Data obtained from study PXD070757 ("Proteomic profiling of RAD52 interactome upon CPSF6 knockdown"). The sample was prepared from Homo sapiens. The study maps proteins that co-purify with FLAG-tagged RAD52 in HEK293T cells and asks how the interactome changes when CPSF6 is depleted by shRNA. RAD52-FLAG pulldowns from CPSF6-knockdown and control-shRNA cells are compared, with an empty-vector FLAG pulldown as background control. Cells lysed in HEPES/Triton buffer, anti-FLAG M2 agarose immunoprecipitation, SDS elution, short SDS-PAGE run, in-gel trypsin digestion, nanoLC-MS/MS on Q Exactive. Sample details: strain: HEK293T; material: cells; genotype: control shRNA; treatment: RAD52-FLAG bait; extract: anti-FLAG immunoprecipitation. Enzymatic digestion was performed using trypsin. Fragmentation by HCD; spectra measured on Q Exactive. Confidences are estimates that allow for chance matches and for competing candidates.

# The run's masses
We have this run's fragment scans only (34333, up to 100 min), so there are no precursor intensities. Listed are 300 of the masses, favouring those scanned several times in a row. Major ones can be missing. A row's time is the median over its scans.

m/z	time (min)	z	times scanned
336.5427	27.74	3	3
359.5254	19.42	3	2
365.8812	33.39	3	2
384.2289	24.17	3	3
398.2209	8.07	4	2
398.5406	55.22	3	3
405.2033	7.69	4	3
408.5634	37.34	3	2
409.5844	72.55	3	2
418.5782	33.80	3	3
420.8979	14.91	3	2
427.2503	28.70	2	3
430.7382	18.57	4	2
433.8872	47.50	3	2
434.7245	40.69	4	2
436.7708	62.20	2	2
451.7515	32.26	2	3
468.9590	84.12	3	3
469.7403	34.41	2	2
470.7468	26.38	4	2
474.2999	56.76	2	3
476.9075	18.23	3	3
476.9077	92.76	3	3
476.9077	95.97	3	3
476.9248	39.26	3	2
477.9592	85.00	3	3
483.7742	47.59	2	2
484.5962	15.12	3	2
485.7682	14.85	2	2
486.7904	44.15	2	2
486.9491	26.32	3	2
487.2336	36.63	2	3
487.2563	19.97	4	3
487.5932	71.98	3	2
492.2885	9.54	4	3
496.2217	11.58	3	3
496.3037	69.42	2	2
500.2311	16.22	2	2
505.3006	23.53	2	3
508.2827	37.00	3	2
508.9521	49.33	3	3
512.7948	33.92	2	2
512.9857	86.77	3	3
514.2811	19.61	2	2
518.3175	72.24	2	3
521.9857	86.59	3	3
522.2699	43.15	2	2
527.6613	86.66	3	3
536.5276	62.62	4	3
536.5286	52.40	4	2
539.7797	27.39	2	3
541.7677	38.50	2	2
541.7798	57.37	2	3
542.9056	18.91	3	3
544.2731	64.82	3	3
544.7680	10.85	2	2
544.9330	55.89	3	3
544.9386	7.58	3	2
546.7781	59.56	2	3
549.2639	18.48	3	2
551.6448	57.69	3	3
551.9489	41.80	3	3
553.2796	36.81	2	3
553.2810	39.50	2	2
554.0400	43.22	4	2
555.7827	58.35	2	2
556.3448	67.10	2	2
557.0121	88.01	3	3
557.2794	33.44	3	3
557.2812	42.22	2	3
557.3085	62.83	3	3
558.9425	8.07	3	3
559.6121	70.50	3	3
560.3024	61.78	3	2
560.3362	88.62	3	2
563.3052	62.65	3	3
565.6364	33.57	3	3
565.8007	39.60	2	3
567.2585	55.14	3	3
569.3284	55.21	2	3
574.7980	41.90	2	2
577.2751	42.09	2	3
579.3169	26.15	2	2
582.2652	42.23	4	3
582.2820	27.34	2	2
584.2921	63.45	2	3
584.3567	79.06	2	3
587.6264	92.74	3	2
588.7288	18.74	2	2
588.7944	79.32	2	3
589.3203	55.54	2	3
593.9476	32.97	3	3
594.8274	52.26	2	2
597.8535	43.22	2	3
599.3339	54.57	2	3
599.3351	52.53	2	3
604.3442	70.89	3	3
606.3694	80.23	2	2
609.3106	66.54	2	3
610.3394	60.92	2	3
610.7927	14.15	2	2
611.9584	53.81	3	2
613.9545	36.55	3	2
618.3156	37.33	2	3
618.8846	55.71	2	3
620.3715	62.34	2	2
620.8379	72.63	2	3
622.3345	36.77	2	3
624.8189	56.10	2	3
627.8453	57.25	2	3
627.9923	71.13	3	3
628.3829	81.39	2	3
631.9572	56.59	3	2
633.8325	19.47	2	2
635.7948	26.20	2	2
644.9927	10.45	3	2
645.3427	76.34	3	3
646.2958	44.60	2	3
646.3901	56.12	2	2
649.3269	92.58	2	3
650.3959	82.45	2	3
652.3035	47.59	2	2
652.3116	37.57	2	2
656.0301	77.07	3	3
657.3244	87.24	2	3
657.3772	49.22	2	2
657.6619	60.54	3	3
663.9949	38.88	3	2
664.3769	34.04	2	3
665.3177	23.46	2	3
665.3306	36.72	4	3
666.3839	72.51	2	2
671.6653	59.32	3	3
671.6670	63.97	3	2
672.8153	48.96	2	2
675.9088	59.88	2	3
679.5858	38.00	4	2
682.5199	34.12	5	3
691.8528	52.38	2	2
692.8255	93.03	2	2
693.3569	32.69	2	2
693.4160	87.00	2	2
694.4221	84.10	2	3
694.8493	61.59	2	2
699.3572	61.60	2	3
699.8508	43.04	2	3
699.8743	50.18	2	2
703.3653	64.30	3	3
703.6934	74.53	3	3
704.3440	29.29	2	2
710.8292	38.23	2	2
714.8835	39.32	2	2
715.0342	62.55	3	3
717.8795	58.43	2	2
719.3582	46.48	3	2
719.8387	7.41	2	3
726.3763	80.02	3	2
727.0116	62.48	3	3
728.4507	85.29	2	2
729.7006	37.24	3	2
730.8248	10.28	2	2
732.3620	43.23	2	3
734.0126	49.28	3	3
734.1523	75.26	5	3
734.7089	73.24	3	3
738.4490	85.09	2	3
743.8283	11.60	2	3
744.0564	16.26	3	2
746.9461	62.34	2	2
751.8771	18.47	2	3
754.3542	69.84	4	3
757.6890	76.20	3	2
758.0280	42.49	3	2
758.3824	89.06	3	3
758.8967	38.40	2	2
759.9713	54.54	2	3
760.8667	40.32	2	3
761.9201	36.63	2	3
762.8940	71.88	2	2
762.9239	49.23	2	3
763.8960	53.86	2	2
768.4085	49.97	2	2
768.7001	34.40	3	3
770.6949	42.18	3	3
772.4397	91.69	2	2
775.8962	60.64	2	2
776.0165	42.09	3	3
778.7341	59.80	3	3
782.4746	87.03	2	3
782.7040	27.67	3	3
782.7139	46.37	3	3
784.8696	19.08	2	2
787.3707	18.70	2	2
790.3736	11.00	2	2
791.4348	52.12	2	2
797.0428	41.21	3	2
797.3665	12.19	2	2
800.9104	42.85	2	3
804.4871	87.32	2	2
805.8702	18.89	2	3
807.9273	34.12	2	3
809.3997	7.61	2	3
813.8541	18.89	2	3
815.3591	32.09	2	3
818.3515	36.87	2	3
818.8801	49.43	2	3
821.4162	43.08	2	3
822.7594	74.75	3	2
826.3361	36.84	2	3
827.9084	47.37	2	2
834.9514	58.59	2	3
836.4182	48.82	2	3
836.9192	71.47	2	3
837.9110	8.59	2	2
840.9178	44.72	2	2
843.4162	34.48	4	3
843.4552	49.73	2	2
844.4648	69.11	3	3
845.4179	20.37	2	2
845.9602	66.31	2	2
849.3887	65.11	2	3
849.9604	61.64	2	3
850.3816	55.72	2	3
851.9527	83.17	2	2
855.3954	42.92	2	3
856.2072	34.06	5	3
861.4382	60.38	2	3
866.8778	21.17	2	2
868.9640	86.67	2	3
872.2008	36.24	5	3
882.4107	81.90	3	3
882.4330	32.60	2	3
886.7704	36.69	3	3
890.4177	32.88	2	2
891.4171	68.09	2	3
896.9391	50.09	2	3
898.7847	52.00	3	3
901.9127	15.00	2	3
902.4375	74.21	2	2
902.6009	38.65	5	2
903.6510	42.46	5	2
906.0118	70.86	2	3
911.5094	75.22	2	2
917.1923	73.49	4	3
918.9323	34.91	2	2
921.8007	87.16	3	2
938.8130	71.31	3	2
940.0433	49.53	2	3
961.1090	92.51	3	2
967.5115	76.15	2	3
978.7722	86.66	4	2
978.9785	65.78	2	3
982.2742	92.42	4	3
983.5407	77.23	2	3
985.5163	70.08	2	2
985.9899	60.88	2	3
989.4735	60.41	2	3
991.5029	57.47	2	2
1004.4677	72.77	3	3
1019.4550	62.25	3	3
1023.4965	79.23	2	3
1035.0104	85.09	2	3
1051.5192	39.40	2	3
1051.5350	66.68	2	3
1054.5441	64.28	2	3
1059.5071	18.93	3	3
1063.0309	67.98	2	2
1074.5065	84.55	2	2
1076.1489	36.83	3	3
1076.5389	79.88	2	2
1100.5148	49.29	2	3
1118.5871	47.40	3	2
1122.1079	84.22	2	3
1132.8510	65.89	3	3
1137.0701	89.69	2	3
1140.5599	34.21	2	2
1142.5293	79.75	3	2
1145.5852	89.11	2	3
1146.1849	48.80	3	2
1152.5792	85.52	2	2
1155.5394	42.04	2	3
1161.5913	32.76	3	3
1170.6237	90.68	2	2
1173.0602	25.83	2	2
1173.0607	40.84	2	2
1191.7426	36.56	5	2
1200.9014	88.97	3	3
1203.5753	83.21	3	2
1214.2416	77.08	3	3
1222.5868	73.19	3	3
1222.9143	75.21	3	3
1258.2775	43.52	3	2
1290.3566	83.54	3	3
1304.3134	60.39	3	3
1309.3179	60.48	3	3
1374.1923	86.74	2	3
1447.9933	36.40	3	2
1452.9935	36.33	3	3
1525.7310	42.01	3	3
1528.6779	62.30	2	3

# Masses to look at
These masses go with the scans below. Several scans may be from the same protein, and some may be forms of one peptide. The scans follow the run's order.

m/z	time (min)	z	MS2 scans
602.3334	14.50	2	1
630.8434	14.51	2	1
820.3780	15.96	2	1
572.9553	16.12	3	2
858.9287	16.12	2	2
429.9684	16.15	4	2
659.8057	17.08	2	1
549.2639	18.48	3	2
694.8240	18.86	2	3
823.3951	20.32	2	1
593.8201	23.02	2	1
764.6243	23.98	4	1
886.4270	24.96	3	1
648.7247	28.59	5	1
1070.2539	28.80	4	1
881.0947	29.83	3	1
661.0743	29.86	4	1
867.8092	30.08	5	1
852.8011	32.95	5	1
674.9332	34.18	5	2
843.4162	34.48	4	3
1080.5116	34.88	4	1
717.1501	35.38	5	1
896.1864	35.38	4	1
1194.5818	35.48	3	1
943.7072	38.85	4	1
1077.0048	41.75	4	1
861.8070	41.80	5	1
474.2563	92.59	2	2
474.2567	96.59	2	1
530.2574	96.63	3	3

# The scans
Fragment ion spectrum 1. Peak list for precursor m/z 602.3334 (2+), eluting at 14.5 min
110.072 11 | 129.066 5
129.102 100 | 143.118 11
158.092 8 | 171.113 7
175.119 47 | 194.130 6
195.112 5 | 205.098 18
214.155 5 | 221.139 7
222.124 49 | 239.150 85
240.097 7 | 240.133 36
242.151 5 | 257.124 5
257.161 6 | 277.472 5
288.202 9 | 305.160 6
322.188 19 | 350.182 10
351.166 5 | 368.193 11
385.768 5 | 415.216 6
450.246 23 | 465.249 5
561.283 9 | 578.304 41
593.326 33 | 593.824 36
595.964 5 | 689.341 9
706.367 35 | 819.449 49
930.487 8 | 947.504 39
ID: QKQLQQQFR
Reliability: firm, 99%
Annotated peaks: {"y(1)-NH3": 158.092, "y(1)": 175.119, "internal QL-CO": 214.155, "b(2)-H2O": 239.150, "b(2)-NH3": 240.133, "internal QL": 242.151, "internal QQ": 257.124, "b(2)": 257.161, "y(2)-NH3": 305.160, "y(2)": 322.188, "b(3)-NH3": 368.193, "y(3)": 450.246, "y(4)-NH3": 561.283, "y(4)": 578.304, "p-H2O(2+)": 593.326, "p-NH3(2+)": 593.824, "y(5)-NH3": 689.341, "y(5)": 706.367, "y(6)": 819.449, "y(7)-NH3": 930.487, "y(7)": 947.504}

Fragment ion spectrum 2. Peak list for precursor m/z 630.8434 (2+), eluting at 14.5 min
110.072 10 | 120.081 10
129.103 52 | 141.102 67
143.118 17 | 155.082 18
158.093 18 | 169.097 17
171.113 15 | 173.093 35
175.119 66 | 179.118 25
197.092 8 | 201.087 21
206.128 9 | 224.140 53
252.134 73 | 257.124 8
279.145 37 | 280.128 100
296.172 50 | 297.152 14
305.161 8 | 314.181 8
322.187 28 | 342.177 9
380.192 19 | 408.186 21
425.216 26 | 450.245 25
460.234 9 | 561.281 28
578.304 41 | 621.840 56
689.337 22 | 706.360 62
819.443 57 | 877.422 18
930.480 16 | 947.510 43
Compared with scan 1, the neutral mass is about 57.02 Da heavier. Recurring here: scan 1's y(1), y(2), y(3), y(4), y(5), y(6) and y(7). Shifted by that mass: scan 1's b(2) to 314.181.
ID: [+57.0215]-QKQLQQQFR
Reliability: fair, 70%
Alternative assignments: something else (speculative, 30%)
Annotated peaks: {"immonium F": 120.081, "a(1)": 158.093, "y(1)": 175.119, "internal QQ": 257.124, "b(2)-H2O": 296.172, "b(2)-NH3": 297.152, "y(2)-NH3": 305.161, "b(2)": 314.181, "y(2)": 322.187, "b(3)-NH3": 425.216, "y(3)": 450.245, "y(4)-NH3": 561.281, "y(4)": 578.304, "p-H2O(2+)": 621.840, "y(5)-NH3": 689.337, "y(5)": 706.360, "y(6)": 819.443, "y(7)-NH3": 930.480, "y(7)": 947.510}

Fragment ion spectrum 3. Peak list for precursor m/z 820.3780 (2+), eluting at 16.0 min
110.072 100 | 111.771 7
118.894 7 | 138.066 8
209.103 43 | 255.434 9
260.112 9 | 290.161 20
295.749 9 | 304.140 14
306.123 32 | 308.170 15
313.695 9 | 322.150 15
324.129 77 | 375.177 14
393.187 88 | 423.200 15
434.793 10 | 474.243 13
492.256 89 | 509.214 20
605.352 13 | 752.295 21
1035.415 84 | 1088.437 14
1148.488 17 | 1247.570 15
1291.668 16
ID: PSHAVIPADQDC[+57.0215]SSR
Reliability: good, 90%
Annotated peaks: {"immonium H": 110.072, "internal HA": 209.103, "b(3)-H2O": 304.140, "internal HAV": 308.170, "b(3)": 322.150, "b(4)-H2O": 375.177, "b(4)": 393.187, "b(5)-H2O": 474.243, "b(5)": 492.256, "y(4)": 509.214, "y(6)": 752.295, "y(9)": 1035.415, "y(10)": 1148.488, "y(11)": 1247.570}

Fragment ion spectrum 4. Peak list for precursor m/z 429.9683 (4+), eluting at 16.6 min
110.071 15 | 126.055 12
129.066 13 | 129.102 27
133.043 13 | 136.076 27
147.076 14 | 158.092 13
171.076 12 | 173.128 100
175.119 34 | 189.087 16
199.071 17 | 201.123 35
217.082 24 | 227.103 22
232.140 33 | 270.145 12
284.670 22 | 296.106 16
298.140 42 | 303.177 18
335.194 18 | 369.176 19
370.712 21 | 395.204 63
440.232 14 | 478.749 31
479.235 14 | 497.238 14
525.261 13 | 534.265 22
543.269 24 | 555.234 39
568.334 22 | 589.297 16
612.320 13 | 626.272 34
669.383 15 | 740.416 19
ID: SLSSSAVESEATHQRK
Reliability: good, 90%
Annotated peaks: {"immonium H": 110.071, "y(1)-H2O": 129.102, "a(2)": 173.128, "b(2)": 201.123, "b(3)-H2O": 270.145, "y(4)(2+)": 284.670, "y(5)(2+)": 335.194, "y(6)(2+)": 370.712, "y(8)(2+)": 478.749, "y(9)-H2O(2+)": 534.265, "y(9)(2+)": 543.269, "y(4)": 568.334, "y(5)": 669.383, "y(6)": 740.416}
Likely interfering peptide: KYPEAAAC[+57.0215]YGR [z=3] - y(1) 175.119, y(2) 232.140, y(3) 395.204, y(4) 555.234, b(5) 589.297, y(5) 626.272

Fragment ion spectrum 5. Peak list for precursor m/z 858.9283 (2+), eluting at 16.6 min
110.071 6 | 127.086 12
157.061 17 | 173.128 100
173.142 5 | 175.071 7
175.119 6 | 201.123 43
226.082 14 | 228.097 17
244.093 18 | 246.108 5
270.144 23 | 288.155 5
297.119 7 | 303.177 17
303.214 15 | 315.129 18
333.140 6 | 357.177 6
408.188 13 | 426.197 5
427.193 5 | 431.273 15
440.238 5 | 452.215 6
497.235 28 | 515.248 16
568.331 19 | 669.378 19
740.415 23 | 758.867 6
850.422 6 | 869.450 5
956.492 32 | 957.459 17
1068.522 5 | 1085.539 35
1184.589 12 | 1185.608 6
Same neutral mass as scan 4, at another charge and at about the same time. Shared peaks include that scan's b(2), y(4), y(5) and y(6).
ID: SLSSSAVESEATHQRK
Reliability: firm, 99%
Annotated peaks: {"immonium H": 110.071, "internal SS-H2O": 157.061, "a(2)": 173.128, "internal SS": 175.071, "b(2)": 201.123, "internal SSA-H2O": 228.097, "internal SSA": 246.108, "b(3)-H2O": 270.144, "b(3)": 288.155, "y(2)": 303.214, "internal SSSA": 333.140, "b(4)-H2O": 357.177, "y(3)": 431.273, "b(6)-H2O": 515.248, "y(4)": 568.331, "y(5)": 669.378, "y(6)": 740.415, "y(14)(2+)": 758.867, "p-NH3(2+)": 850.422, "y(7)": 869.450, "y(8)": 956.492, "y(9)": 1085.539}

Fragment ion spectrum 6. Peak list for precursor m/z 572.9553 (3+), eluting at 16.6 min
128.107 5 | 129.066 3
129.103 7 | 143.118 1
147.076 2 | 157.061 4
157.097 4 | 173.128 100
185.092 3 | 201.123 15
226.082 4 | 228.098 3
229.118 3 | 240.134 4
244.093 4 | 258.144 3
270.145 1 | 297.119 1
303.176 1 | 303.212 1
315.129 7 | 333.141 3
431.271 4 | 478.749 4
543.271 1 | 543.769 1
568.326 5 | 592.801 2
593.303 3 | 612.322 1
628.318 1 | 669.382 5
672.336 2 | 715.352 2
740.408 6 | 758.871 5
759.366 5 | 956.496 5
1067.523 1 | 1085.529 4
The same neutral mass as scan 4, at another charge and at about the same time. The peaks in common include that scan's b(2), y(4), y(5), y(6), y(8)(2+) and y(9)(2+).
ID: SLSSSAVESEATHQRK
Reliability: firm, 99%
Annotated peaks: {"y(1)-H2O": 129.103, "a(2)": 173.128, "b(2)": 201.123, "internal VE": 229.118, "internal SAV-H2O": 240.134, "internal SAV": 258.144, "b(3)-H2O": 270.145, "y(2)": 303.212, "internal SSSA": 333.141, "y(3)": 431.271, "y(8)(2+)": 478.749, "y(9)(2+)": 543.271, "y(9)(2+) M+1": 543.769, "y(4)": 568.326, "y(10)(2+)": 592.801, "y(10)(2+) M+1": 593.303, "y(11)(2+)": 628.318, "y(5)": 669.382, "y(13)(2+)": 715.352, "y(6)": 740.408, "y(14)(2+)": 758.871, "y(14)(2+) M+1": 759.366, "y(8)": 956.496, "y(9)-H2O": 1067.523, "y(9)": 1085.529}

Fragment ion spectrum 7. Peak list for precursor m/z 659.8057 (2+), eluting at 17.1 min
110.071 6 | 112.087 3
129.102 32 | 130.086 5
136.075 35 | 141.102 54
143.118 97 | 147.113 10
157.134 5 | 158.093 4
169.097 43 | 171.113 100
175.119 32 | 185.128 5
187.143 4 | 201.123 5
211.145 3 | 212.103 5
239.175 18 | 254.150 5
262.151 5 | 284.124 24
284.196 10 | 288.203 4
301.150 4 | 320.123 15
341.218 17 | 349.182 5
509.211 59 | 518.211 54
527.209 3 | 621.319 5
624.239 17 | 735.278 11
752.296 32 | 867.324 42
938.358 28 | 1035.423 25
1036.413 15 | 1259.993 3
Relative to scan 3, the neutral mass is about 321.14 Da lighter. Shared peaks include that scan's y(4), y(6) and y(9). Moved by the same mass: scan 3's b(5) to 171.113 (b(2) here).
ID: AVIPADQDC[+57.0215]SSR
Reliability: firm, 99%
Annotated peaks: {"immonium R-NH3": 112.087, "internal PA-CO": 141.102, "a(2)": 143.118, "y(1)-NH3": 158.093, "internal PA": 169.097, "b(2)": 171.113, "y(1)": 175.119, "internal IP": 211.145, "y(2)": 262.151, "internal PAD": 284.124, "b(3)": 284.196, "y(3)": 349.182, "y(4)": 509.211, "y(9)(2+)": 518.211, "internal PADQD": 527.209, "y(5)": 624.239, "y(6)-NH3": 735.278, "y(6)": 752.296, "y(7)": 867.324, "y(8)": 938.358, "y(9)": 1035.423}

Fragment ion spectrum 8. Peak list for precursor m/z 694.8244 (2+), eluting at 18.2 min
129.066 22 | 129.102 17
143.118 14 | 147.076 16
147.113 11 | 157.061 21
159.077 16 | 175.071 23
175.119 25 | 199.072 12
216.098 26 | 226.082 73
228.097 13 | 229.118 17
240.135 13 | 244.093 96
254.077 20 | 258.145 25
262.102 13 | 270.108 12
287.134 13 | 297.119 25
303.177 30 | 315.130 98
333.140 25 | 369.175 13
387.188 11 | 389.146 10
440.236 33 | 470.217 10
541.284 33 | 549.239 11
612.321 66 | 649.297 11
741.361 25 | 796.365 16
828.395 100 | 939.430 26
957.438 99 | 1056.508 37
ID: SSSAVESEATHQR
Reliability: firm, 99%
Annotated peaks: {"a(2)": 147.076, "b(2)-H2O": 157.061, "internal SA": 159.077, "b(2)": 175.071, "y(1)": 175.119, "internal VE": 229.118, "internal SAV-H2O": 240.135, "b(3)-H2O": 244.093, "internal SAV": 258.145, "b(3)": 262.102, "y(2)": 303.177, "b(4)-H2O": 315.130, "b(4)": 333.140, "internal SAVE": 387.188, "y(3)": 440.236, "y(8)-H2O(2+)": 470.217, "y(4)": 541.284, "y(5)": 612.321, "y(6)": 741.361, "y(7)": 828.395, "y(8)-H2O": 939.430, "y(8)": 957.438, "y(9)": 1056.508}

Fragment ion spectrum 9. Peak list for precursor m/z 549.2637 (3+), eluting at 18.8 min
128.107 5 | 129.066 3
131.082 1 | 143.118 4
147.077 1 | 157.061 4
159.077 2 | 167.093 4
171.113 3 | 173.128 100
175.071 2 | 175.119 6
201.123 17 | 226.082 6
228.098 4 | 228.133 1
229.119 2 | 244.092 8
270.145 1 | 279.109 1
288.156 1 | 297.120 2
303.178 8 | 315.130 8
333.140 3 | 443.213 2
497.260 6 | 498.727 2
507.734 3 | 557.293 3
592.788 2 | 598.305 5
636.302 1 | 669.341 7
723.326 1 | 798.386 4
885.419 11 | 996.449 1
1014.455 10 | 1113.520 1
Relative to scan 5, this peptide measures about 71.07 Da lighter. Recurring here: scan 5's b(2) and b(3). Moved by the same mass: that scan's y(4) to 497.260 (y(3) here), y(5) to 598.305 (y(4) here), y(6) to 669.341 (y(5) here), y(7) to 798.386 (y(6) here), y(8) to 885.419 (y(7) here).
ID: SLSSSAVESEATH[+57.0215]QR
Reliability: good, 90%
Annotated peaks: {"internal SA-CO": 131.082, "internal AV-CO": 143.118, "internal SS-CO": 147.077, "internal SS-H2O": 157.061, "internal SA": 159.077, "internal AV": 171.113, "a(2)": 173.128, "internal SS": 175.071, "y(1)": 175.119, "b(2)": 201.123, "internal VE": 229.119, "b(3)-H2O": 270.145, "b(3)": 288.156, "y(2)": 303.178, "internal SSSA": 333.140, "y(7)(2+)": 443.213, "y(3)": 497.260, "y(8)-H2O(2+)": 498.727, "y(8)(2+)": 507.734, "y(10)(2+)": 592.788, "y(4)": 598.305, "y(11)(2+)": 636.302, "y(5)": 669.341, "y(6)": 798.386, "y(7)": 885.419, "y(8)-H2O": 996.449, "y(8)": 1014.455, "y(9)": 1113.520}

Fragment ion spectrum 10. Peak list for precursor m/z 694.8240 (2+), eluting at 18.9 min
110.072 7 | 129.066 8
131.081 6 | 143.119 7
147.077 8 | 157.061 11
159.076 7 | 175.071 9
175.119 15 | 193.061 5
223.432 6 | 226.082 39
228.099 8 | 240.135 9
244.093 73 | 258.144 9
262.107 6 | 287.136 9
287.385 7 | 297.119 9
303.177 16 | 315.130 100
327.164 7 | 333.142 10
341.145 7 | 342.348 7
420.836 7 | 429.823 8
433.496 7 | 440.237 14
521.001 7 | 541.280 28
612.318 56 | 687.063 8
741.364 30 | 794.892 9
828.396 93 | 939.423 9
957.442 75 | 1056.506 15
Same precursor as scan 8. Recurring here: scan 8's y(2), y(3), y(4), y(5), y(6), y(7), y(8) and y(9).
ID: SSSAVESEATHQR
Reliability: firm, 99%
Annotated peaks: {"immonium H": 110.072, "internal SA-CO": 131.081, "a(2)": 147.077, "b(2)-H2O": 157.061, "internal SA": 159.076, "b(2)": 175.071, "y(1)": 175.119, "internal SAV-H2O": 240.135, "b(3)-H2O": 244.093, "internal SAV": 258.144, "b(3)": 262.107, "y(2)": 303.177, "b(4)-H2O": 315.130, "b(4)": 333.142, "y(3)": 440.237, "y(4)": 541.280, "y(5)": 612.318, "y(6)": 741.364, "y(7)": 828.396, "y(8)-H2O": 939.423, "y(8)": 957.442, "y(9)": 1056.506}

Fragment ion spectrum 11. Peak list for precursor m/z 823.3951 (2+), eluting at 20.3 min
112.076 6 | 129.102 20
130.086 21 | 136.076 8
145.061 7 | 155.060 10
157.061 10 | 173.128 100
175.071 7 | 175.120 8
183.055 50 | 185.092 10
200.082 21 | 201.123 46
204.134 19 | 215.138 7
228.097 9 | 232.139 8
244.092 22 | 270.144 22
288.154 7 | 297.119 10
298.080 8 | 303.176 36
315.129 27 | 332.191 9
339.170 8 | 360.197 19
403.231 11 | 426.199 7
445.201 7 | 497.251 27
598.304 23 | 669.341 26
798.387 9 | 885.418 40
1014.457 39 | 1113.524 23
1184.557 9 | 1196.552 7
Same neutral mass as scan 9, in a different charge state. Shared peaks include scan 9's y(2), y(3), y(4), y(5), y(6), y(7), y(8) and y(9).
ID: SLSSSAVESEATH[+57.0215]QR
Reliability: fair, 65%
Alternative assignments: something else (speculative, 35%)
Annotated peaks: {"internal SS-H2O": 157.061, "a(2)": 173.128, "internal SS": 175.071, "y(1)": 175.120, "b(2)": 201.123, "b(3)-H2O": 270.144, "b(3)": 288.154, "y(2)": 303.176, "y(3)": 497.251, "y(4)": 598.304, "y(5)": 669.341, "y(6)": 798.387, "y(7)": 885.418, "y(8)": 1014.457, "y(9)": 1113.524, "y(10)": 1184.557}

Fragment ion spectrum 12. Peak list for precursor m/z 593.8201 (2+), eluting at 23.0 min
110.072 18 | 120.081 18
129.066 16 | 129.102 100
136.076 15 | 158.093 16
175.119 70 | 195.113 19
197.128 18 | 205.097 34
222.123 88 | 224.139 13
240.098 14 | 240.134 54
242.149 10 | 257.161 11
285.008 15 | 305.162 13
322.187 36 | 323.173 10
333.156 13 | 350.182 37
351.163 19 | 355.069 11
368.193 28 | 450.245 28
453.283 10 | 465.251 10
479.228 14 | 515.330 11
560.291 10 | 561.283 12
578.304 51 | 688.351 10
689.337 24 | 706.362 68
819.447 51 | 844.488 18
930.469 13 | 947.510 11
Compared with scan 1, this peptide measures about 17.03 Da lighter. Shared peaks include scan 1's y(1), y(2), y(3), y(4), y(5), y(6) and y(7). Shifted by that mass: scan 1's b(2) to 240.134.
ID: [-17.0265]-QKQLQQQFR
Reliability: firm, 99%
Annotated peaks: {"immonium F": 120.081, "y(1)-NH3": 158.093, "y(1)": 175.119, "b(2)-H2O": 222.123, "b(2)": 240.134, "internal QL": 242.149, "internal KQ": 257.161, "y(2)-NH3": 305.162, "y(2)": 322.187, "b(3)-H2O": 350.182, "b(3)-NH3": 351.163, "b(3)": 368.193, "y(3)": 450.245, "y(4)-H2O": 560.291, "y(4)-NH3": 561.283, "y(4)": 578.304, "y(5)-NH3": 689.337, "y(5)": 706.362, "y(6)": 819.447, "y(7)-NH3": 930.469, "y(7)": 947.510}

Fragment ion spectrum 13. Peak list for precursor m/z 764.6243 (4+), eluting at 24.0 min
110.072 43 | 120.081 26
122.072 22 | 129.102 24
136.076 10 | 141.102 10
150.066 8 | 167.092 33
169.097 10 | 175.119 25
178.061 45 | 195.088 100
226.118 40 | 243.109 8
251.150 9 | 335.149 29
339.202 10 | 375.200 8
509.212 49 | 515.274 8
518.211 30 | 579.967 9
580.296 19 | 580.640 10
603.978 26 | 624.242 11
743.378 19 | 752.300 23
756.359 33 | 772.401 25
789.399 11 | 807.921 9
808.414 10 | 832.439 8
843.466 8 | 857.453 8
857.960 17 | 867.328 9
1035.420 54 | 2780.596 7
Compared with scan 3, the neutral mass is about 1415.73 Da heavier. Shared peaks include that scan's y(4), y(6) and y(9).
ID: GHPQLQQVTSPSRPSHAVIPADQDC[+57.0215]SSR
Reliability: good, 90%
Annotated peaks: {"immonium H": 110.072, "internal PA-CO": 141.102, "a(2)": 167.092, "internal PA": 169.097, "y(1)": 175.119, "b(2)": 195.088, "internal PQ": 226.118, "internal PQL": 339.202, "y(4)": 509.212, "b(5)-H2O": 515.274, "y(9)(2+)": 518.211, "b(16)(3+)": 579.967, "y(5)": 624.242, "y(6)": 752.300, "y(21)(3+)": 756.359, "b(7)": 789.399, "y(7)": 867.328, "y(9)": 1035.420}

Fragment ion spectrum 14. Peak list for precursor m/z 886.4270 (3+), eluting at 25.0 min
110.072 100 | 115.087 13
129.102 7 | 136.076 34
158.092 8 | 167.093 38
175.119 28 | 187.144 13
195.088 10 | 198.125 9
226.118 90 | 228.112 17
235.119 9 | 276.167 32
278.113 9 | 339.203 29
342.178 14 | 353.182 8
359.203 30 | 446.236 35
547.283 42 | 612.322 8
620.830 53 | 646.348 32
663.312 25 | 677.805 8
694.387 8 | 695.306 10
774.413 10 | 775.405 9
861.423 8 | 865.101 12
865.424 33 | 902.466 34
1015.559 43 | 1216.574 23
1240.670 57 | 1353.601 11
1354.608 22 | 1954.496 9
ID: YNSC[+57.0215]RPNM[+15.9949]ALGHPQLQQVTSPSR
Reliability: good, 90%
Annotated peaks: {"immonium H": 110.072, "immonium Y": 136.076, "y(1)-NH3": 158.092, "internal GH-CO": 167.093, "y(1)": 175.119, "internal GH": 195.088, "internal PQ-CO": 198.125, "internal PQ": 226.118, "internal HP": 235.119, "b(2)": 278.113, "internal PQL": 339.203, "y(3)-NH3": 342.178, "y(3)": 359.203, "y(4)": 446.236, "y(5)": 547.283, "y(11)-NH3(2+)": 612.322, "y(11)(2+)": 620.830, "y(6)": 646.348, "internal PQLQQV": 694.387, "y(7)": 774.413, "y(8)": 902.466, "y(9)": 1015.559, "y(11)": 1240.670, "b(12)-CH4SO": 1353.601}

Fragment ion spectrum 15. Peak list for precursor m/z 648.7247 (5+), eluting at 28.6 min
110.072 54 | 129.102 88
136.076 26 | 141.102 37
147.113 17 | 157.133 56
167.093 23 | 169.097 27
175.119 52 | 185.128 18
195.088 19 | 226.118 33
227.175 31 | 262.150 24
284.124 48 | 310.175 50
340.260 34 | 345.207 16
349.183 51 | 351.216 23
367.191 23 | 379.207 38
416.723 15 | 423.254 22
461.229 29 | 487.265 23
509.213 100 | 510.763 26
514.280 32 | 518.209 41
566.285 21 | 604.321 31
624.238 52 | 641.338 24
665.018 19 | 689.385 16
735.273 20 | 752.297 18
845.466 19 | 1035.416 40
Against scan 13, the neutral mass is about 184.12 Da heavier. The peaks in common include that scan's y(1), y(4), y(5), y(6), y(9) and y(9)(2+). Shifted by that mass, divided by the ion's charge: that scan's b(2) to 379.207 (b(4) here), b(16)(3+) to 641.338 (b(18)(3+) here).
ID: ALGHPQLQQVTSPSRPSHAVIPADQDC[+57.0215]SSR
Reliability: good, 90%
Annotated peaks: {"immonium H": 110.072, "internal PA-CO": 141.102, "a(2)": 157.133, "internal GH-CO": 167.093, "internal PA": 169.097, "y(1)": 175.119, "b(2)": 185.128, "internal GH": 195.088, "internal PQ": 226.118, "y(2)": 262.150, "internal PAD": 284.124, "y(3)": 349.183, "a(4)": 351.216, "b(4)": 379.207, "b(9)(2+)": 487.265, "y(4)": 509.213, "y(9)(2+)": 518.209, "b(6)": 604.321, "y(5)": 624.238, "b(18)(3+)": 641.338, "b(19)(3+)": 665.018, "y(6)-NH3": 735.273, "y(6)": 752.297, "b(8)": 845.466, "y(9)": 1035.416}

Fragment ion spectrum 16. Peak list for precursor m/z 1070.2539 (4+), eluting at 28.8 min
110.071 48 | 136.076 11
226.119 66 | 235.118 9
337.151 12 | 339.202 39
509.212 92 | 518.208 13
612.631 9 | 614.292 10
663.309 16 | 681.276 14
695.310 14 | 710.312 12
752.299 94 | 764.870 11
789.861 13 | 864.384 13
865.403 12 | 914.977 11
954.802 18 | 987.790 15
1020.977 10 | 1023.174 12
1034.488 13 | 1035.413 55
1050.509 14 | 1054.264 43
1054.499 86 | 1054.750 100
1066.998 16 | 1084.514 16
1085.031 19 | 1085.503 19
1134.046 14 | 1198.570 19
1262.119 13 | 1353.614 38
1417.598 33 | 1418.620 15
Compared with scan 15, the neutral mass is about 1038.40 Da heavier. The peaks in common include that scan's y(4), y(6), y(9) and y(9)(2+). Moved by the same mass: scan 15's b(4) to 1417.598 (b(12) here).
ID: YNSC[+57.0215]RPNM[+15.9949]ALGHPQLQQVTSPSRPSHAVIPADQDC[+57.0215]SSR
Reliability: tentative, 60%
Alternative assignments: something else (tentative, 40%)
Annotated peaks: {"immonium H": 110.071, "immonium Y": 136.076, "a(3)": 337.151, "internal PQL": 339.202, "y(4)": 509.212, "y(9)(2+)": 518.208, "b(5)": 681.276, "y(6)": 752.299, "y(9)": 1035.413, "y(20)(2+)": 1084.514, "y(21)(2+)": 1134.046, "b(21)(2+)": 1198.570, "y(23)(2+)": 1262.119, "b(12)-CH4SO": 1353.614, "b(12)": 1417.598}

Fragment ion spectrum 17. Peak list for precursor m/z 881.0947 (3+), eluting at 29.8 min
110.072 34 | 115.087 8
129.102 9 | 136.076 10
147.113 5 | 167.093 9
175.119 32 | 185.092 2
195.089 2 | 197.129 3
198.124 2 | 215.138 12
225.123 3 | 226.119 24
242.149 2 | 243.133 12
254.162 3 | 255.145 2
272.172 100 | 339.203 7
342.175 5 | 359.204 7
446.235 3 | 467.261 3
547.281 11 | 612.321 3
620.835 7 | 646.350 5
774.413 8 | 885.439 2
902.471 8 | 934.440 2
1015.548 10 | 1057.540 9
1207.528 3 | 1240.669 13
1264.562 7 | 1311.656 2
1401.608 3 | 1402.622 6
Relative to scan 14, this peptide measures about 16.00 Da lighter. The peaks in common include that scan's y(4), y(5), y(6), y(7), y(8), y(9), y(11) and y(11)(2+).
ID: YNSC[+57.0215]RPNMALGHPQLQQVTSPSR
Reliability: firm, 99%
Annotated peaks: {"immonium H": 110.072, "immonium Y": 136.076, "internal GH-CO": 167.093, "y(1)": 175.119, "internal SP": 185.092, "internal GH": 195.089, "internal PQ-CO": 198.124, "internal PQ": 226.119, "internal QL": 242.149, "internal RP": 254.162, "internal PQL": 339.203, "y(3)-NH3": 342.175, "y(3)": 359.204, "y(4)": 446.235, "internal PQLQ": 467.261, "y(5)": 547.281, "y(11)-NH3(2+)": 612.321, "y(11)(2+)": 620.835, "y(6)": 646.350, "y(7)": 774.413, "y(8)-NH3": 885.439, "y(8)": 902.471, "b(16)(2+)": 934.440, "y(9)": 1015.548, "b(10)": 1207.528, "y(11)": 1240.669, "b(11)": 1264.562, "b(12)": 1401.608}

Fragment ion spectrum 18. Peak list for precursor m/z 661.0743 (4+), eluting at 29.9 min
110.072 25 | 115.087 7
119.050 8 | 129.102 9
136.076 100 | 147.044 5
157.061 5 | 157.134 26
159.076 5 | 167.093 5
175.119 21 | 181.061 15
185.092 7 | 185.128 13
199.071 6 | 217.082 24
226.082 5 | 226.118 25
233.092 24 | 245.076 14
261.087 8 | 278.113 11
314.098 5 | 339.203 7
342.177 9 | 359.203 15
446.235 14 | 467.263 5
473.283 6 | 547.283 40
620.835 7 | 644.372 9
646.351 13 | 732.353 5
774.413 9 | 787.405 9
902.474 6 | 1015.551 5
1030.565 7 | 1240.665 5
Same neutral mass as scan 17, in a different charge state and at about the same time. Shared peaks include that scan's y(4), y(5), y(6), y(7), y(8), y(9), y(11) and y(11)(2+).
ID: YNSC[+57.0215]RPNMALGHPQLQQVTSPSR
Reliability: good, 90%
Annotated peaks: {"immonium H": 110.072, "immonium Y": 136.076, "internal AL-CO": 157.134, "y(1)": 175.119, "internal SP": 185.092, "internal AL": 185.128, "internal PQ": 226.118, "b(2)-NH3": 261.087, "b(2)": 278.113, "internal PQL": 339.203, "y(3)-NH3": 342.177, "y(3)": 359.203, "y(4)": 446.235, "internal PQLQ": 467.263, "y(5)": 547.283, "y(11)(2+)": 620.835, "y(6)": 646.351, "y(7)": 774.413, "y(8)": 902.474, "y(9)": 1015.551, "y(11)": 1240.665}

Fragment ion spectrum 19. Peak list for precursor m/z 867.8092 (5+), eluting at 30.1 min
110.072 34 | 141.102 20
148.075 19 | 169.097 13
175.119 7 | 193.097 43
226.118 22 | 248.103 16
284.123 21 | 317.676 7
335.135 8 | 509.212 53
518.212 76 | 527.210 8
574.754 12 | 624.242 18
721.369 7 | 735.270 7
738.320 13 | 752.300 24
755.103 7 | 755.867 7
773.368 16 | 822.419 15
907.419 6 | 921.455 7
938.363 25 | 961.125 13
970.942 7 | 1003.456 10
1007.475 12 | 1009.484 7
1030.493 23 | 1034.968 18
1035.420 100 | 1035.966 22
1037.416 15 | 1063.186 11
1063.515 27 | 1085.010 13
ID: [+57.0215]-YNSC[+57.0215]RPNM[+15.9949]ALGHPQLQQVTSPSRPSHAVIPADQDC[+57.0215]SSR
Reliability: speculative, 35%
Alternative assignments: something else (fair, 65%)
Annotated peaks: {"immonium H": 110.072, "internal PA-CO": 141.102, "internal PA": 169.097, "y(1)": 175.119, "a(1)": 193.097, "internal PQ": 226.118, "internal PAD": 284.123, "b(2)": 335.135, "y(4)": 509.212, "y(9)(2+)": 518.212, "internal PADQD": 527.210, "y(10)(2+)": 574.754, "y(5)": 624.242, "y(6)-NH3": 735.270, "y(6)": 752.300, "y(8)": 938.363, "b(16)(2+)": 970.942, "b(17)(2+)": 1034.968, "y(9)": 1035.420, "b(28)(3+)": 1063.186, "b(28)(3+) M+1": 1063.515}

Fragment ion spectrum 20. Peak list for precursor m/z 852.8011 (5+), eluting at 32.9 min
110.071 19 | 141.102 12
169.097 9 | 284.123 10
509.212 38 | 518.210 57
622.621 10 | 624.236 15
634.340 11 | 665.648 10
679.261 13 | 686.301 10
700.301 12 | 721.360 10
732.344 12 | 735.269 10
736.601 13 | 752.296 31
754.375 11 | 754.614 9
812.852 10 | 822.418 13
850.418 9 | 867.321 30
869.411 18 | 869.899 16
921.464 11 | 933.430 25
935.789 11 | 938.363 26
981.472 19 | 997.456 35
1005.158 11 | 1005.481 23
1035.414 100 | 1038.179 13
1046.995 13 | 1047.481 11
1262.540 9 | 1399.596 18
ID: YNS[-18.0106]C[+57.0215]RPNM[+15.9949]ALGHPQLQQVTSPSRPSHAVIPADQDC[+57.0215]SSR
Reliability: speculative, 35%
Alternative assignments: something else (fair, 65%)
Annotated peaks: {"immonium H": 110.071, "internal PA-CO": 141.102, "internal PA": 169.097, "internal PAD": 284.123, "y(4)": 509.212, "y(9)(2+)": 518.210, "b(16)(3+)": 622.621, "y(5)": 624.236, "b(12)(2+)": 700.301, "y(6)-NH3": 735.269, "y(6)": 752.296, "b(14)(2+)": 812.852, "y(7)": 867.321, "b(15)(2+)": 869.411, "b(16)(2+)": 933.430, "b(25)(3+)": 935.789, "y(8)": 938.363, "b(26)(3+)": 981.472, "b(17)(2+)": 997.456, "b(27)(3+)": 1005.158, "y(9)": 1035.414, "b(28)(3+)": 1038.179, "b(18)(2+)": 1046.995, "b(11)": 1262.540, "b(12)": 1399.596}

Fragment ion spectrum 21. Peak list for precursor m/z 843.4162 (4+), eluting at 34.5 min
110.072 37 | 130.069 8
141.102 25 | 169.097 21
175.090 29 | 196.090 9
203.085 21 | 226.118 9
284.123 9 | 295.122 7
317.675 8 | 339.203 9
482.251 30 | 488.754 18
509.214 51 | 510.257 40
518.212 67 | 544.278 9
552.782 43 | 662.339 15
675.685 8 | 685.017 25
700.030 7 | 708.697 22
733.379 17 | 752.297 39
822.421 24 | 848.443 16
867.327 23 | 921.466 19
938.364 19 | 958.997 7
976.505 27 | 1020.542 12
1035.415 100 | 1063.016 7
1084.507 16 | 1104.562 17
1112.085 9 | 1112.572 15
Relative to scan 15, this peptide measures about 131.05 Da heavier. Shared peaks include that scan's y(4), y(6), y(9) and y(9)(2+). Shifted by that mass, divided by the ion's charge: that scan's b(8) to 976.505 (b(9) here), b(9)(2+) to 552.782 (b(10)(2+) here), b(18)(3+) to 685.017 (b(19)(3+) here), b(19)(3+) to 708.697 (b(20)(3+) here).
ID: MALGHPQLQQVTSPSRPSHAVIPADQDC[+57.0215]SSR
Reliability: good, 90%
Annotated peaks: {"immonium H": 110.072, "internal PA-CO": 141.102, "internal PA": 169.097, "a(2)": 175.090, "b(2)": 203.085, "internal PQ": 226.118, "internal PAD": 284.123, "internal PQL": 339.203, "b(9)(2+)": 488.754, "y(4)": 509.214, "y(9)(2+)": 518.212, "b(10)-NH3(2+)": 544.278, "b(10)(2+)": 552.782, "internal PSRPSH": 662.339, "b(19)(3+)": 685.017, "b(20)(3+)": 708.697, "y(6)": 752.297, "b(8)": 848.443, "y(7)": 867.327, "y(8)": 938.364, "b(9)": 976.505, "y(9)": 1035.415, "y(20)(2+)": 1084.507, "b(10)": 1104.562, "b(21)(2+)": 1112.085}

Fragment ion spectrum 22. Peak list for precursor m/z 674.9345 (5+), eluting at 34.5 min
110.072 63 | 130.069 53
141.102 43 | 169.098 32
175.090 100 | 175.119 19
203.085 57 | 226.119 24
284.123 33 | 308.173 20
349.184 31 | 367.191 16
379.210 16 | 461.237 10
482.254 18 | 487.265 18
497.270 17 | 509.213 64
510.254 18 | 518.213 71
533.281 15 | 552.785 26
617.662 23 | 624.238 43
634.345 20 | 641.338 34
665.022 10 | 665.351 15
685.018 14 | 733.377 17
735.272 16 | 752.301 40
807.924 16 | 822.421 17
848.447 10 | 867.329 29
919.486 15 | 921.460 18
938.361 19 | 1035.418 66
The same neutral mass as scan 21, at another charge and at about the same time. The peaks in common include that scan's b(10)(2+), b(19)(3+), y(4), y(6), y(7), y(8), y(9) and y(9)(2+).
ID: MALGHPQLQQVTSPSRPSHAVIPADQDC[+57.0215]SSR
Reliability: good, 90%
Annotated peaks: {"immonium H": 110.072, "internal PA-CO": 141.102, "internal PA": 169.098, "a(2)": 175.090, "y(1)": 175.119, "b(2)": 203.085, "internal PQ": 226.119, "internal PAD": 284.123, "internal LGH": 308.173, "y(3)": 349.184, "internal ALGH": 379.210, "a(5)": 482.254, "y(4)": 509.213, "b(5)": 510.254, "y(9)(2+)": 518.213, "b(10)(2+)": 552.785, "y(5)": 624.238, "b(19)(3+)": 685.018, "y(6)-NH3": 735.272, "y(6)": 752.301, "b(8)": 848.447, "y(7)": 867.329, "y(8)": 938.361, "y(9)": 1035.418}

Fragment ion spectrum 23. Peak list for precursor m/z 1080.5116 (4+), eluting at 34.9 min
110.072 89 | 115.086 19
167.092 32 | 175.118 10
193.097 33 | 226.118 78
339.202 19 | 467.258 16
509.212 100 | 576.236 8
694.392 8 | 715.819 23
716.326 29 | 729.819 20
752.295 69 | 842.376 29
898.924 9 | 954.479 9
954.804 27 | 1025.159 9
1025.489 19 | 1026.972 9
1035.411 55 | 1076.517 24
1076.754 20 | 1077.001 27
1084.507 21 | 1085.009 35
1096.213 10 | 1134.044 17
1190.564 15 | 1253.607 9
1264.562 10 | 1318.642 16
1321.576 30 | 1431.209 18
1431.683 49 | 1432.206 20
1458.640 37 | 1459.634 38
ID: [+57.0215]-YNSC[+57.0215]RPNMALGHPQLQQVTSPSRPSHAVIPADQDC[+57.0215]SSR
Reliability: speculative, 30%
Alternative assignments: something else (fair, 70%)
Annotated peaks: {"immonium H": 110.072, "y(1)": 175.118, "a(1)": 193.097, "internal PQ": 226.118, "internal PQL": 339.202, "internal PQLQ": 467.258, "y(4)": 509.212, "b(9)(2+)": 576.236, "b(12)(2+)": 729.819, "y(6)": 752.295, "b(14)(2+)": 842.376, "b(15)(2+)": 898.924, "y(26)(3+)": 954.479, "y(19)-NH3(2+)": 1025.489, "b(17)(2+)": 1026.972, "y(9)": 1035.411, "b(18)(2+)": 1076.517, "y(20)(2+)": 1084.507, "y(20)(2+) M+1": 1085.009, "y(21)(2+)": 1134.044, "b(22)-H2O(2+)": 1253.607, "b(10)": 1264.562, "y(24)(2+)": 1318.642, "b(11)": 1321.576, "y(26)(2+)": 1431.209, "b(12)": 1458.640, "b(12) M+1": 1459.634}

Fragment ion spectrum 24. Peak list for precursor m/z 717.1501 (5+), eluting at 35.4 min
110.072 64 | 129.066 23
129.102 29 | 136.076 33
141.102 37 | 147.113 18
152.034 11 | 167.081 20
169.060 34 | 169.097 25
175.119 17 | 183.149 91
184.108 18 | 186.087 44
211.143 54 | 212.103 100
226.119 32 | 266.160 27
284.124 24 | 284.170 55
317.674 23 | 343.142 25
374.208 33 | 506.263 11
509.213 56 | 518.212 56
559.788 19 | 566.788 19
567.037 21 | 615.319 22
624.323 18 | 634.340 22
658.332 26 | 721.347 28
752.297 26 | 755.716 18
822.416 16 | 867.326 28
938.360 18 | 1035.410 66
Compared with scan 22, the neutral mass is about 211.08 Da heavier. The peaks in common include scan 22's y(1), y(4), y(6), y(7), y(8), y(9) and y(9)(2+). Moved by the same mass, divided by the ion's charge: scan 22's b(5) to 721.347 (b(7) here), b(10)(2+) to 658.332 (b(12)(2+) here).
ID: PNMALGHPQLQQVTSPSRPSHAVIPADQDC[+57.0215]SSR
Reliability: good, 90%
Annotated peaks: {"immonium H": 110.072, "internal PA-CO": 141.102, "internal PA": 169.097, "y(1)": 175.119, "internal IP-CO": 183.149, "a(2)": 184.108, "internal IP": 211.143, "b(2)": 212.103, "internal PQ": 226.119, "internal PAD": 284.124, "b(3)": 343.142, "y(4)": 509.213, "y(9)(2+)": 518.212, "b(12)(2+)": 658.332, "b(7)": 721.347, "y(6)": 752.297, "y(7)": 867.326, "y(8)": 938.360, "y(9)": 1035.410}

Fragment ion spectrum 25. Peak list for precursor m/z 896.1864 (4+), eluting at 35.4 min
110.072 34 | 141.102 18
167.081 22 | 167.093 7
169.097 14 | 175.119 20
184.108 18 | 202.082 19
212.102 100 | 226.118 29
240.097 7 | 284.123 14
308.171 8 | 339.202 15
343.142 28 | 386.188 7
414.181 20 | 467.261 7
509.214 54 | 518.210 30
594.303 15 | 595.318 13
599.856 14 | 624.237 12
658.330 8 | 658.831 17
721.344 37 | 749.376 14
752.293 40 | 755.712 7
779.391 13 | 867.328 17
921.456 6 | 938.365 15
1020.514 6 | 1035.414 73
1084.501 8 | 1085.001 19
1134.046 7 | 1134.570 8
The same neutral mass as scan 24, at another charge and at about the same time. The peaks in common include scan 24's b(12)(2+), y(1), y(4), y(6), y(7), y(8), y(9) and y(9)(2+).
ID: PNMALGHPQLQQVTSPSRPSHAVIPADQDC[+57.0215]SSR
Reliability: good, 90%
Annotated peaks: {"immonium H": 110.072, "internal PA-CO": 141.102, "internal PA": 169.097, "y(1)": 175.119, "a(2)": 184.108, "b(2)": 212.102, "internal PQ": 226.118, "internal PAD": 284.123, "internal LGH": 308.171, "internal PQL": 339.202, "b(3)": 343.142, "a(4)": 386.188, "b(4)": 414.181, "internal PQLQ": 467.261, "y(4)": 509.214, "y(9)(2+)": 518.210, "b(11)(2+)": 594.303, "internal PQLQQ": 595.318, "y(5)": 624.237, "b(12)(2+)": 658.330, "b(7)": 721.344, "b(14)-H2O(2+)": 749.376, "y(6)": 752.293, "y(7)": 867.328, "y(8)": 938.365, "b(19)(2+)": 1020.514, "y(9)": 1035.414, "y(20)(2+)": 1084.501, "y(20)(2+) M+1": 1085.001, "y(21)(2+)": 1134.046}

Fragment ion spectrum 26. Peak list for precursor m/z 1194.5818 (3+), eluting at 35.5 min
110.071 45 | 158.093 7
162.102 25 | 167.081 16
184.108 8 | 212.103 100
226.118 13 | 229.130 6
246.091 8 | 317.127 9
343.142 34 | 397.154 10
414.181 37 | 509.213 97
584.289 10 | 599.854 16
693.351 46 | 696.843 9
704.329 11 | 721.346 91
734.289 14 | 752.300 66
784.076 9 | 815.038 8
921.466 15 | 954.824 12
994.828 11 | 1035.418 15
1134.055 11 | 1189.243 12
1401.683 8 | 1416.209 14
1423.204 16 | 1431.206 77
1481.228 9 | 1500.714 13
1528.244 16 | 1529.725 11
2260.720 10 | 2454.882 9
Same neutral mass as scan 25, at another charge and at about the same time. The peaks in common include scan 25's b(2), b(3), b(4), b(7), y(4), y(6), y(9) and y(21)(2+).
ID: PNMALGHPQLQQVTSPSRPSHAVIPADQDC[+57.0215]SSR
Reliability: good, 90%
Annotated peaks: {"immonium H": 110.071, "y(1)-NH3": 158.093, "a(2)": 184.108, "b(2)": 212.103, "internal PQ": 226.118, "internal NM": 246.091, "internal NMA": 317.127, "b(3)": 343.142, "b(4)-NH3": 397.154, "b(4)": 414.181, "y(4)": 509.213, "b(6)": 584.289, "a(7)": 693.351, "b(7)": 721.346, "y(6)-H2O": 734.289, "y(6)": 752.300, "y(9)": 1035.418, "y(21)(2+)": 1134.055, "y(26)(2+)": 1431.206, "y(28)(2+)": 1528.244}

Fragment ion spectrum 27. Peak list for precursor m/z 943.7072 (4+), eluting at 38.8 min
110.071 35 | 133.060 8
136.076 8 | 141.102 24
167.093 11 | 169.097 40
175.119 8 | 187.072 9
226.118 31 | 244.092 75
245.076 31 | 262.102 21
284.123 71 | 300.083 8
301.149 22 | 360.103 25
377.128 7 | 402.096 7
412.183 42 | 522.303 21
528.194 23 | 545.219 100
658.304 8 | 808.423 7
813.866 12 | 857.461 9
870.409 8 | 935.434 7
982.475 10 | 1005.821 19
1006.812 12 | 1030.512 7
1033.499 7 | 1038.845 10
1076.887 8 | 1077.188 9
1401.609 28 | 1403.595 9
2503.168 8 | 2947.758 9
ID: YNSC[+57.0215]RPNMALGHPQLQQVTSPSRPSHAVIPADQD
Reliability: tentative, 60%
Alternative assignments: something else (tentative, 40%)
Annotated peaks: {"immonium H": 110.071, "immonium Y": 136.076, "internal PA-CO": 141.102, "internal PA": 169.097, "internal AD": 187.072, "internal PQ": 226.118, "y(2)-H2O": 244.092, "y(2)-NH3": 245.076, "y(2)": 262.102, "internal PAD": 284.123, "y(3)-NH3": 360.103, "y(3)": 377.128, "internal PADQ": 412.183, "y(5)-NH3": 528.194, "y(5)": 545.219, "y(6)": 658.304, "b(14)(2+)": 813.866, "b(15)(2+)": 870.409, "b(27)(3+)": 1005.821, "b(28)(3+)": 1038.845, "b(12)": 1401.609}

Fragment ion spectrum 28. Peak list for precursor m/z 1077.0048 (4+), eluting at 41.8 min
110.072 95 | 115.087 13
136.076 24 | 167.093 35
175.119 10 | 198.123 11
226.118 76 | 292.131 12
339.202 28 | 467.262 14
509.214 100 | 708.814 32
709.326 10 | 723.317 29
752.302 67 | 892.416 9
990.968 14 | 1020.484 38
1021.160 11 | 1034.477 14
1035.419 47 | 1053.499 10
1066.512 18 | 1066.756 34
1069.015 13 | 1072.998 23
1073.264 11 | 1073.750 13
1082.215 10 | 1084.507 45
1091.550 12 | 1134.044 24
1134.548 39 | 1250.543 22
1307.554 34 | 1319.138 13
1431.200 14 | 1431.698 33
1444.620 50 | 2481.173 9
ID: [+43.0058]-YNSC[+57.0215]RPNMALGHPQLQQVTSPSRPSHAVIPADQDC[+57.0215]SSR
Reliability: speculative, 35%
Alternative assignments: something else (fair, 65%)
Annotated peaks: {"immonium H": 110.072, "immonium Y": 136.076, "y(1)": 175.119, "internal PQ-CO": 198.123, "internal PQ": 226.118, "internal PQL": 339.202, "internal PQLQ": 467.262, "y(4)": 509.214, "y(6)": 752.302, "y(9)": 1035.419, "y(20)(2+)": 1084.507, "y(21)(2+)": 1134.044, "y(21)(2+) M+1": 1134.548, "b(10)": 1250.543, "b(11)": 1307.554, "y(26)(2+)": 1431.200, "y(26)(2+) M+1": 1431.698, "b(12)": 1444.620}

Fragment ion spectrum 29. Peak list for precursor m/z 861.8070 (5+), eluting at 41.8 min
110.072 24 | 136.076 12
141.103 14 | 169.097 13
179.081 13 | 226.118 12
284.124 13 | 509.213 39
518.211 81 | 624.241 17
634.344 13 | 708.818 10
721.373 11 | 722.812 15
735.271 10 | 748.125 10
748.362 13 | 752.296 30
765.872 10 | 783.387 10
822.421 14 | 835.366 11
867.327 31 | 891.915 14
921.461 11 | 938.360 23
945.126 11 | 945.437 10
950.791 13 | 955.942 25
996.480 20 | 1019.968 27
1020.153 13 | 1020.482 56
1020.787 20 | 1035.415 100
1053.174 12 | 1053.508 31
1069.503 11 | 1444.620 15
ID: [+43.0058]-YNSC[+57.0215]RPNMALGHPQLQQVTSPSRPSHAVIPADQDC[+57.0215]SSR
Reliability: speculative, 30%
Alternative assignments: something else (fair, 70%)
Annotated peaks: {"immonium H": 110.072, "immonium Y": 136.076, "internal PA-CO": 141.103, "internal PA": 169.097, "a(1)": 179.081, "internal PQ": 226.118, "internal PAD": 284.124, "y(4)": 509.213, "y(9)(2+)": 518.211, "y(5)": 624.241, "b(12)(2+)": 722.812, "y(6)-NH3": 735.271, "y(6)": 752.296, "b(14)(2+)": 835.366, "y(7)": 867.327, "b(15)(2+)": 891.915, "y(8)": 938.360, "b(25)(3+)": 950.791, "b(16)(2+)": 955.942, "b(26)(3+)": 996.480, "b(17)(2+)": 1019.968, "b(27)(3+)": 1020.153, "y(9)": 1035.415, "b(28)(3+)": 1053.174, "b(28)(3+) M+1": 1053.508, "b(18)(2+)": 1069.503, "b(12)": 1444.620}

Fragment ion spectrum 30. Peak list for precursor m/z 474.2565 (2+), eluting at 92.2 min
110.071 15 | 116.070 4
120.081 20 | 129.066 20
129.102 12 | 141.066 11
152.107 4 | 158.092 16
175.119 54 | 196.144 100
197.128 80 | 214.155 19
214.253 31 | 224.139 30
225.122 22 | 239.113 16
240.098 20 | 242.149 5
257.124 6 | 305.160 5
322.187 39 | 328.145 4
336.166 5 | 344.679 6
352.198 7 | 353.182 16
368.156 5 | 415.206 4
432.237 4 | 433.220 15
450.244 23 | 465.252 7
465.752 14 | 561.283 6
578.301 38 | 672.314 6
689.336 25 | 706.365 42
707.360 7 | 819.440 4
Relative to scan 1, the neutral mass is about 256.15 Da lighter. Shared peaks include that scan's y(1), y(2), y(3), y(4), y(5) and y(6).
ID: QLQQQFR
Reliability: firm, 99%
Annotated peaks: {"immonium F": 120.081, "y(1)-NH3": 158.092, "y(1)": 175.119, "a(2)": 214.155, "b(2)-H2O": 224.139, "b(2)-NH3": 225.122, "b(2)": 242.149, "internal QQ": 257.124, "y(2)-NH3": 305.160, "y(2)": 322.187, "b(3)-H2O": 352.198, "b(3)-NH3": 353.182, "y(3)-H2O": 432.237, "y(3)-NH3": 433.220, "y(3)": 450.244, "p-H2O(2+)": 465.252, "y(4)-NH3": 561.283, "y(4)": 578.301, "y(5)-NH3": 689.336, "y(5)": 706.365, "y(6)": 819.440}

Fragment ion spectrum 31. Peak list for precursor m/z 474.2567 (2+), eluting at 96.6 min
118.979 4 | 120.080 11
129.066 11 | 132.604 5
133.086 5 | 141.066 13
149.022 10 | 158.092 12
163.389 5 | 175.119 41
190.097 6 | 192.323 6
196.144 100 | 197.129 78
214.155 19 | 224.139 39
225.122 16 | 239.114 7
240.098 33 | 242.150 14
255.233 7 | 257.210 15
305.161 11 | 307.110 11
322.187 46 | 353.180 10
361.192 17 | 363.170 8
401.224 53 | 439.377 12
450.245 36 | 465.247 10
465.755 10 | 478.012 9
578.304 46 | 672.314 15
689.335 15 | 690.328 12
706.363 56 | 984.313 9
The same precursor as scan 30, but 4 min later. The peaks in common include scan 30's b(2), y(1), y(2), y(3), y(4) and y(5).
ID: QLQQQFR
Reliability: firm, 99%
Annotated peaks: {"immonium F": 120.080, "y(1)-NH3": 158.092, "y(1)": 175.119, "a(2)": 214.155, "b(2)-H2O": 224.139, "b(2)-NH3": 225.122, "b(2)": 242.150, "y(2)-NH3": 305.161, "y(2)": 322.187, "b(3)-NH3": 353.180, "y(3)": 450.245, "p-H2O(2+)": 465.247, "y(4)": 578.304, "y(5)-NH3": 689.335, "y(5)": 706.363}

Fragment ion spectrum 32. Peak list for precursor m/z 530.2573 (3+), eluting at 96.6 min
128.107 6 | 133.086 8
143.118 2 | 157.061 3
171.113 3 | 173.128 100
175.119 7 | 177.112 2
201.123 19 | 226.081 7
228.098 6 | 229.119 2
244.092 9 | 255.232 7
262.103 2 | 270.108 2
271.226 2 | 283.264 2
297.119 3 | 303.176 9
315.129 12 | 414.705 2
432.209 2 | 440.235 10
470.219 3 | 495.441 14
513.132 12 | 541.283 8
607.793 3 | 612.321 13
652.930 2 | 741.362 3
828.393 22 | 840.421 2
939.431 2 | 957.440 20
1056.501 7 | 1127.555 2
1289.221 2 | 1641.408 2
Compared with scan 9, the neutral mass is about 57.02 Da lighter. Shared peaks include scan 9's b(2), y(1) and y(2). Moved by the same mass: scan 9's y(3) to 440.235, y(4) to 541.283, y(5) to 612.321, y(6) to 741.362, y(7) to 828.393.
ID: SLSSSAVESEATHQR
Reliability: firm, 99%
Annotated peaks: {"internal AV-CO": 143.118, "internal AV": 171.113, "a(2)": 173.128, "y(1)": 175.119, "b(2)": 201.123, "internal VE": 229.119, "internal SSS-H2O": 244.092, "internal SSS": 262.103, "y(2)": 303.176, "y(7)(2+)": 414.705, "y(3)": 440.235, "y(8)-H2O(2+)": 470.219, "y(4)": 541.283, "y(11)(2+)": 607.793, "y(5)": 612.321, "y(6)": 741.362, "y(7)": 828.393, "y(8)-H2O": 939.431, "y(8)": 957.440, "y(9)": 1056.501, "y(10)": 1127.555}

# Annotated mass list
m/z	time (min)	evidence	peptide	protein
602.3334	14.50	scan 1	QKQLQQQFR	RAD52
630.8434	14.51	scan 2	[+57.0215]-QKQLQQQFR (uncertain)	RAD52, if the peptide is right
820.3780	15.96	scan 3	PSHAVIPADQDC[+57.0215]SSR	RAD52
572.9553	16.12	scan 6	SLSSSAVESEATHQRK	RAD52
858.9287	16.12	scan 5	SLSSSAVESEATHQRK	RAD52
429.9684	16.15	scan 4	SLSSSAVESEATHQRK	RAD52
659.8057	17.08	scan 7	AVIPADQDC[+57.0215]SSR	RAD52
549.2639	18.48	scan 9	SLSSSAVESEATH[+57.0215]QR	RAD52
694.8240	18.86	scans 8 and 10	SSSAVESEATHQR	RAD52
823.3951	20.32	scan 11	SLSSSAVESEATH[+57.0215]QR (uncertain)	RAD52, if the peptide is right
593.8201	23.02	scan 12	[-17.0265]-QKQLQQQFR	RAD52
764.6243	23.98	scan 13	GHPQLQQVTSPSRPSHAVIPADQDC[+57.0215]SSR	RAD52
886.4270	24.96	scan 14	YNSC[+57.0215]RPNM[+15.9949]ALGHPQLQQVTSPSR	RAD52
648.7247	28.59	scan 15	ALGHPQLQQVTSPSRPSHAVIPADQDC[+57.0215]SSR	RAD52
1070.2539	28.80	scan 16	YNSC[+57.0215]RPNM[+15.9949]ALGHPQLQQVTSPSRPSHAVIPADQDC[+57.0215]SSR (uncertain)	RAD52, if the peptide is right
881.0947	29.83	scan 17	YNSC[+57.0215]RPNMALGHPQLQQVTSPSR	RAD52
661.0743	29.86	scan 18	YNSC[+57.0215]RPNMALGHPQLQQVTSPSR	RAD52
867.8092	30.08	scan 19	[+57.0215]-YNSC[+57.0215]RPNM[+15.9949]ALGHPQLQQVTSPSRPSHAVIPADQDC[+57.0215]SSR (only a guess)	RAD52, if the peptide is right
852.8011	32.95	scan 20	YNS[-18.0106]C[+57.0215]RPNM[+15.9949]ALGHPQLQQVTSPSRPSHAVIPADQDC[+57.0215]SSR (only a guess)	RAD52, if the peptide is right
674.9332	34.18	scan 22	MALGHPQLQQVTSPSRPSHAVIPADQDC[+57.0215]SSR	RAD52
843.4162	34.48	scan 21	MALGHPQLQQVTSPSRPSHAVIPADQDC[+57.0215]SSR	RAD52
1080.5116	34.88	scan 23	[+57.0215]-YNSC[+57.0215]RPNMALGHPQLQQVTSPSRPSHAVIPADQDC[+57.0215]SSR (only a guess)	RAD52, if the peptide is right
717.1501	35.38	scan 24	PNMALGHPQLQQVTSPSRPSHAVIPADQDC[+57.0215]SSR	RAD52
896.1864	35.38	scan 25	PNMALGHPQLQQVTSPSRPSHAVIPADQDC[+57.0215]SSR	RAD52
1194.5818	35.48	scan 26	PNMALGHPQLQQVTSPSRPSHAVIPADQDC[+57.0215]SSR	RAD52
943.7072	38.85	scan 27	YNSC[+57.0215]RPNMALGHPQLQQVTSPSRPSHAVIPADQD (uncertain)	RAD52, if the peptide is right
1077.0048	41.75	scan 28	[+43.0058]-YNSC[+57.0215]RPNMALGHPQLQQVTSPSRPSHAVIPADQDC[+57.0215]SSR (only a guess)	RAD52, if the peptide is right
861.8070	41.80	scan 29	[+43.0058]-YNSC[+57.0215]RPNMALGHPQLQQVTSPSRPSHAVIPADQDC[+57.0215]SSR (only a guess)	RAD52, if the peptide is right
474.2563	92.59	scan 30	QLQQQFR	RAD52
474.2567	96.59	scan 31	QLQQQFR	RAD52
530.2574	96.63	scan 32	SLSSSAVESEATHQR	RAD52

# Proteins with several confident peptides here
- Scans 1, 3, 4, 5, 6, 7, 8, 9, 10, 12, 13, 14, 15, 17, 18, 21, 22, 24, 25, 26, 30, 31 and 32: 12 peptides of DNA repair protein RAD52 homolog (RAD52, P43351). These scans cover residues 205-258 and 261-269 of its 418 residues. Scans 2, 11, 16, 19, 20, 23, 27, 28 and 29 may belong here too.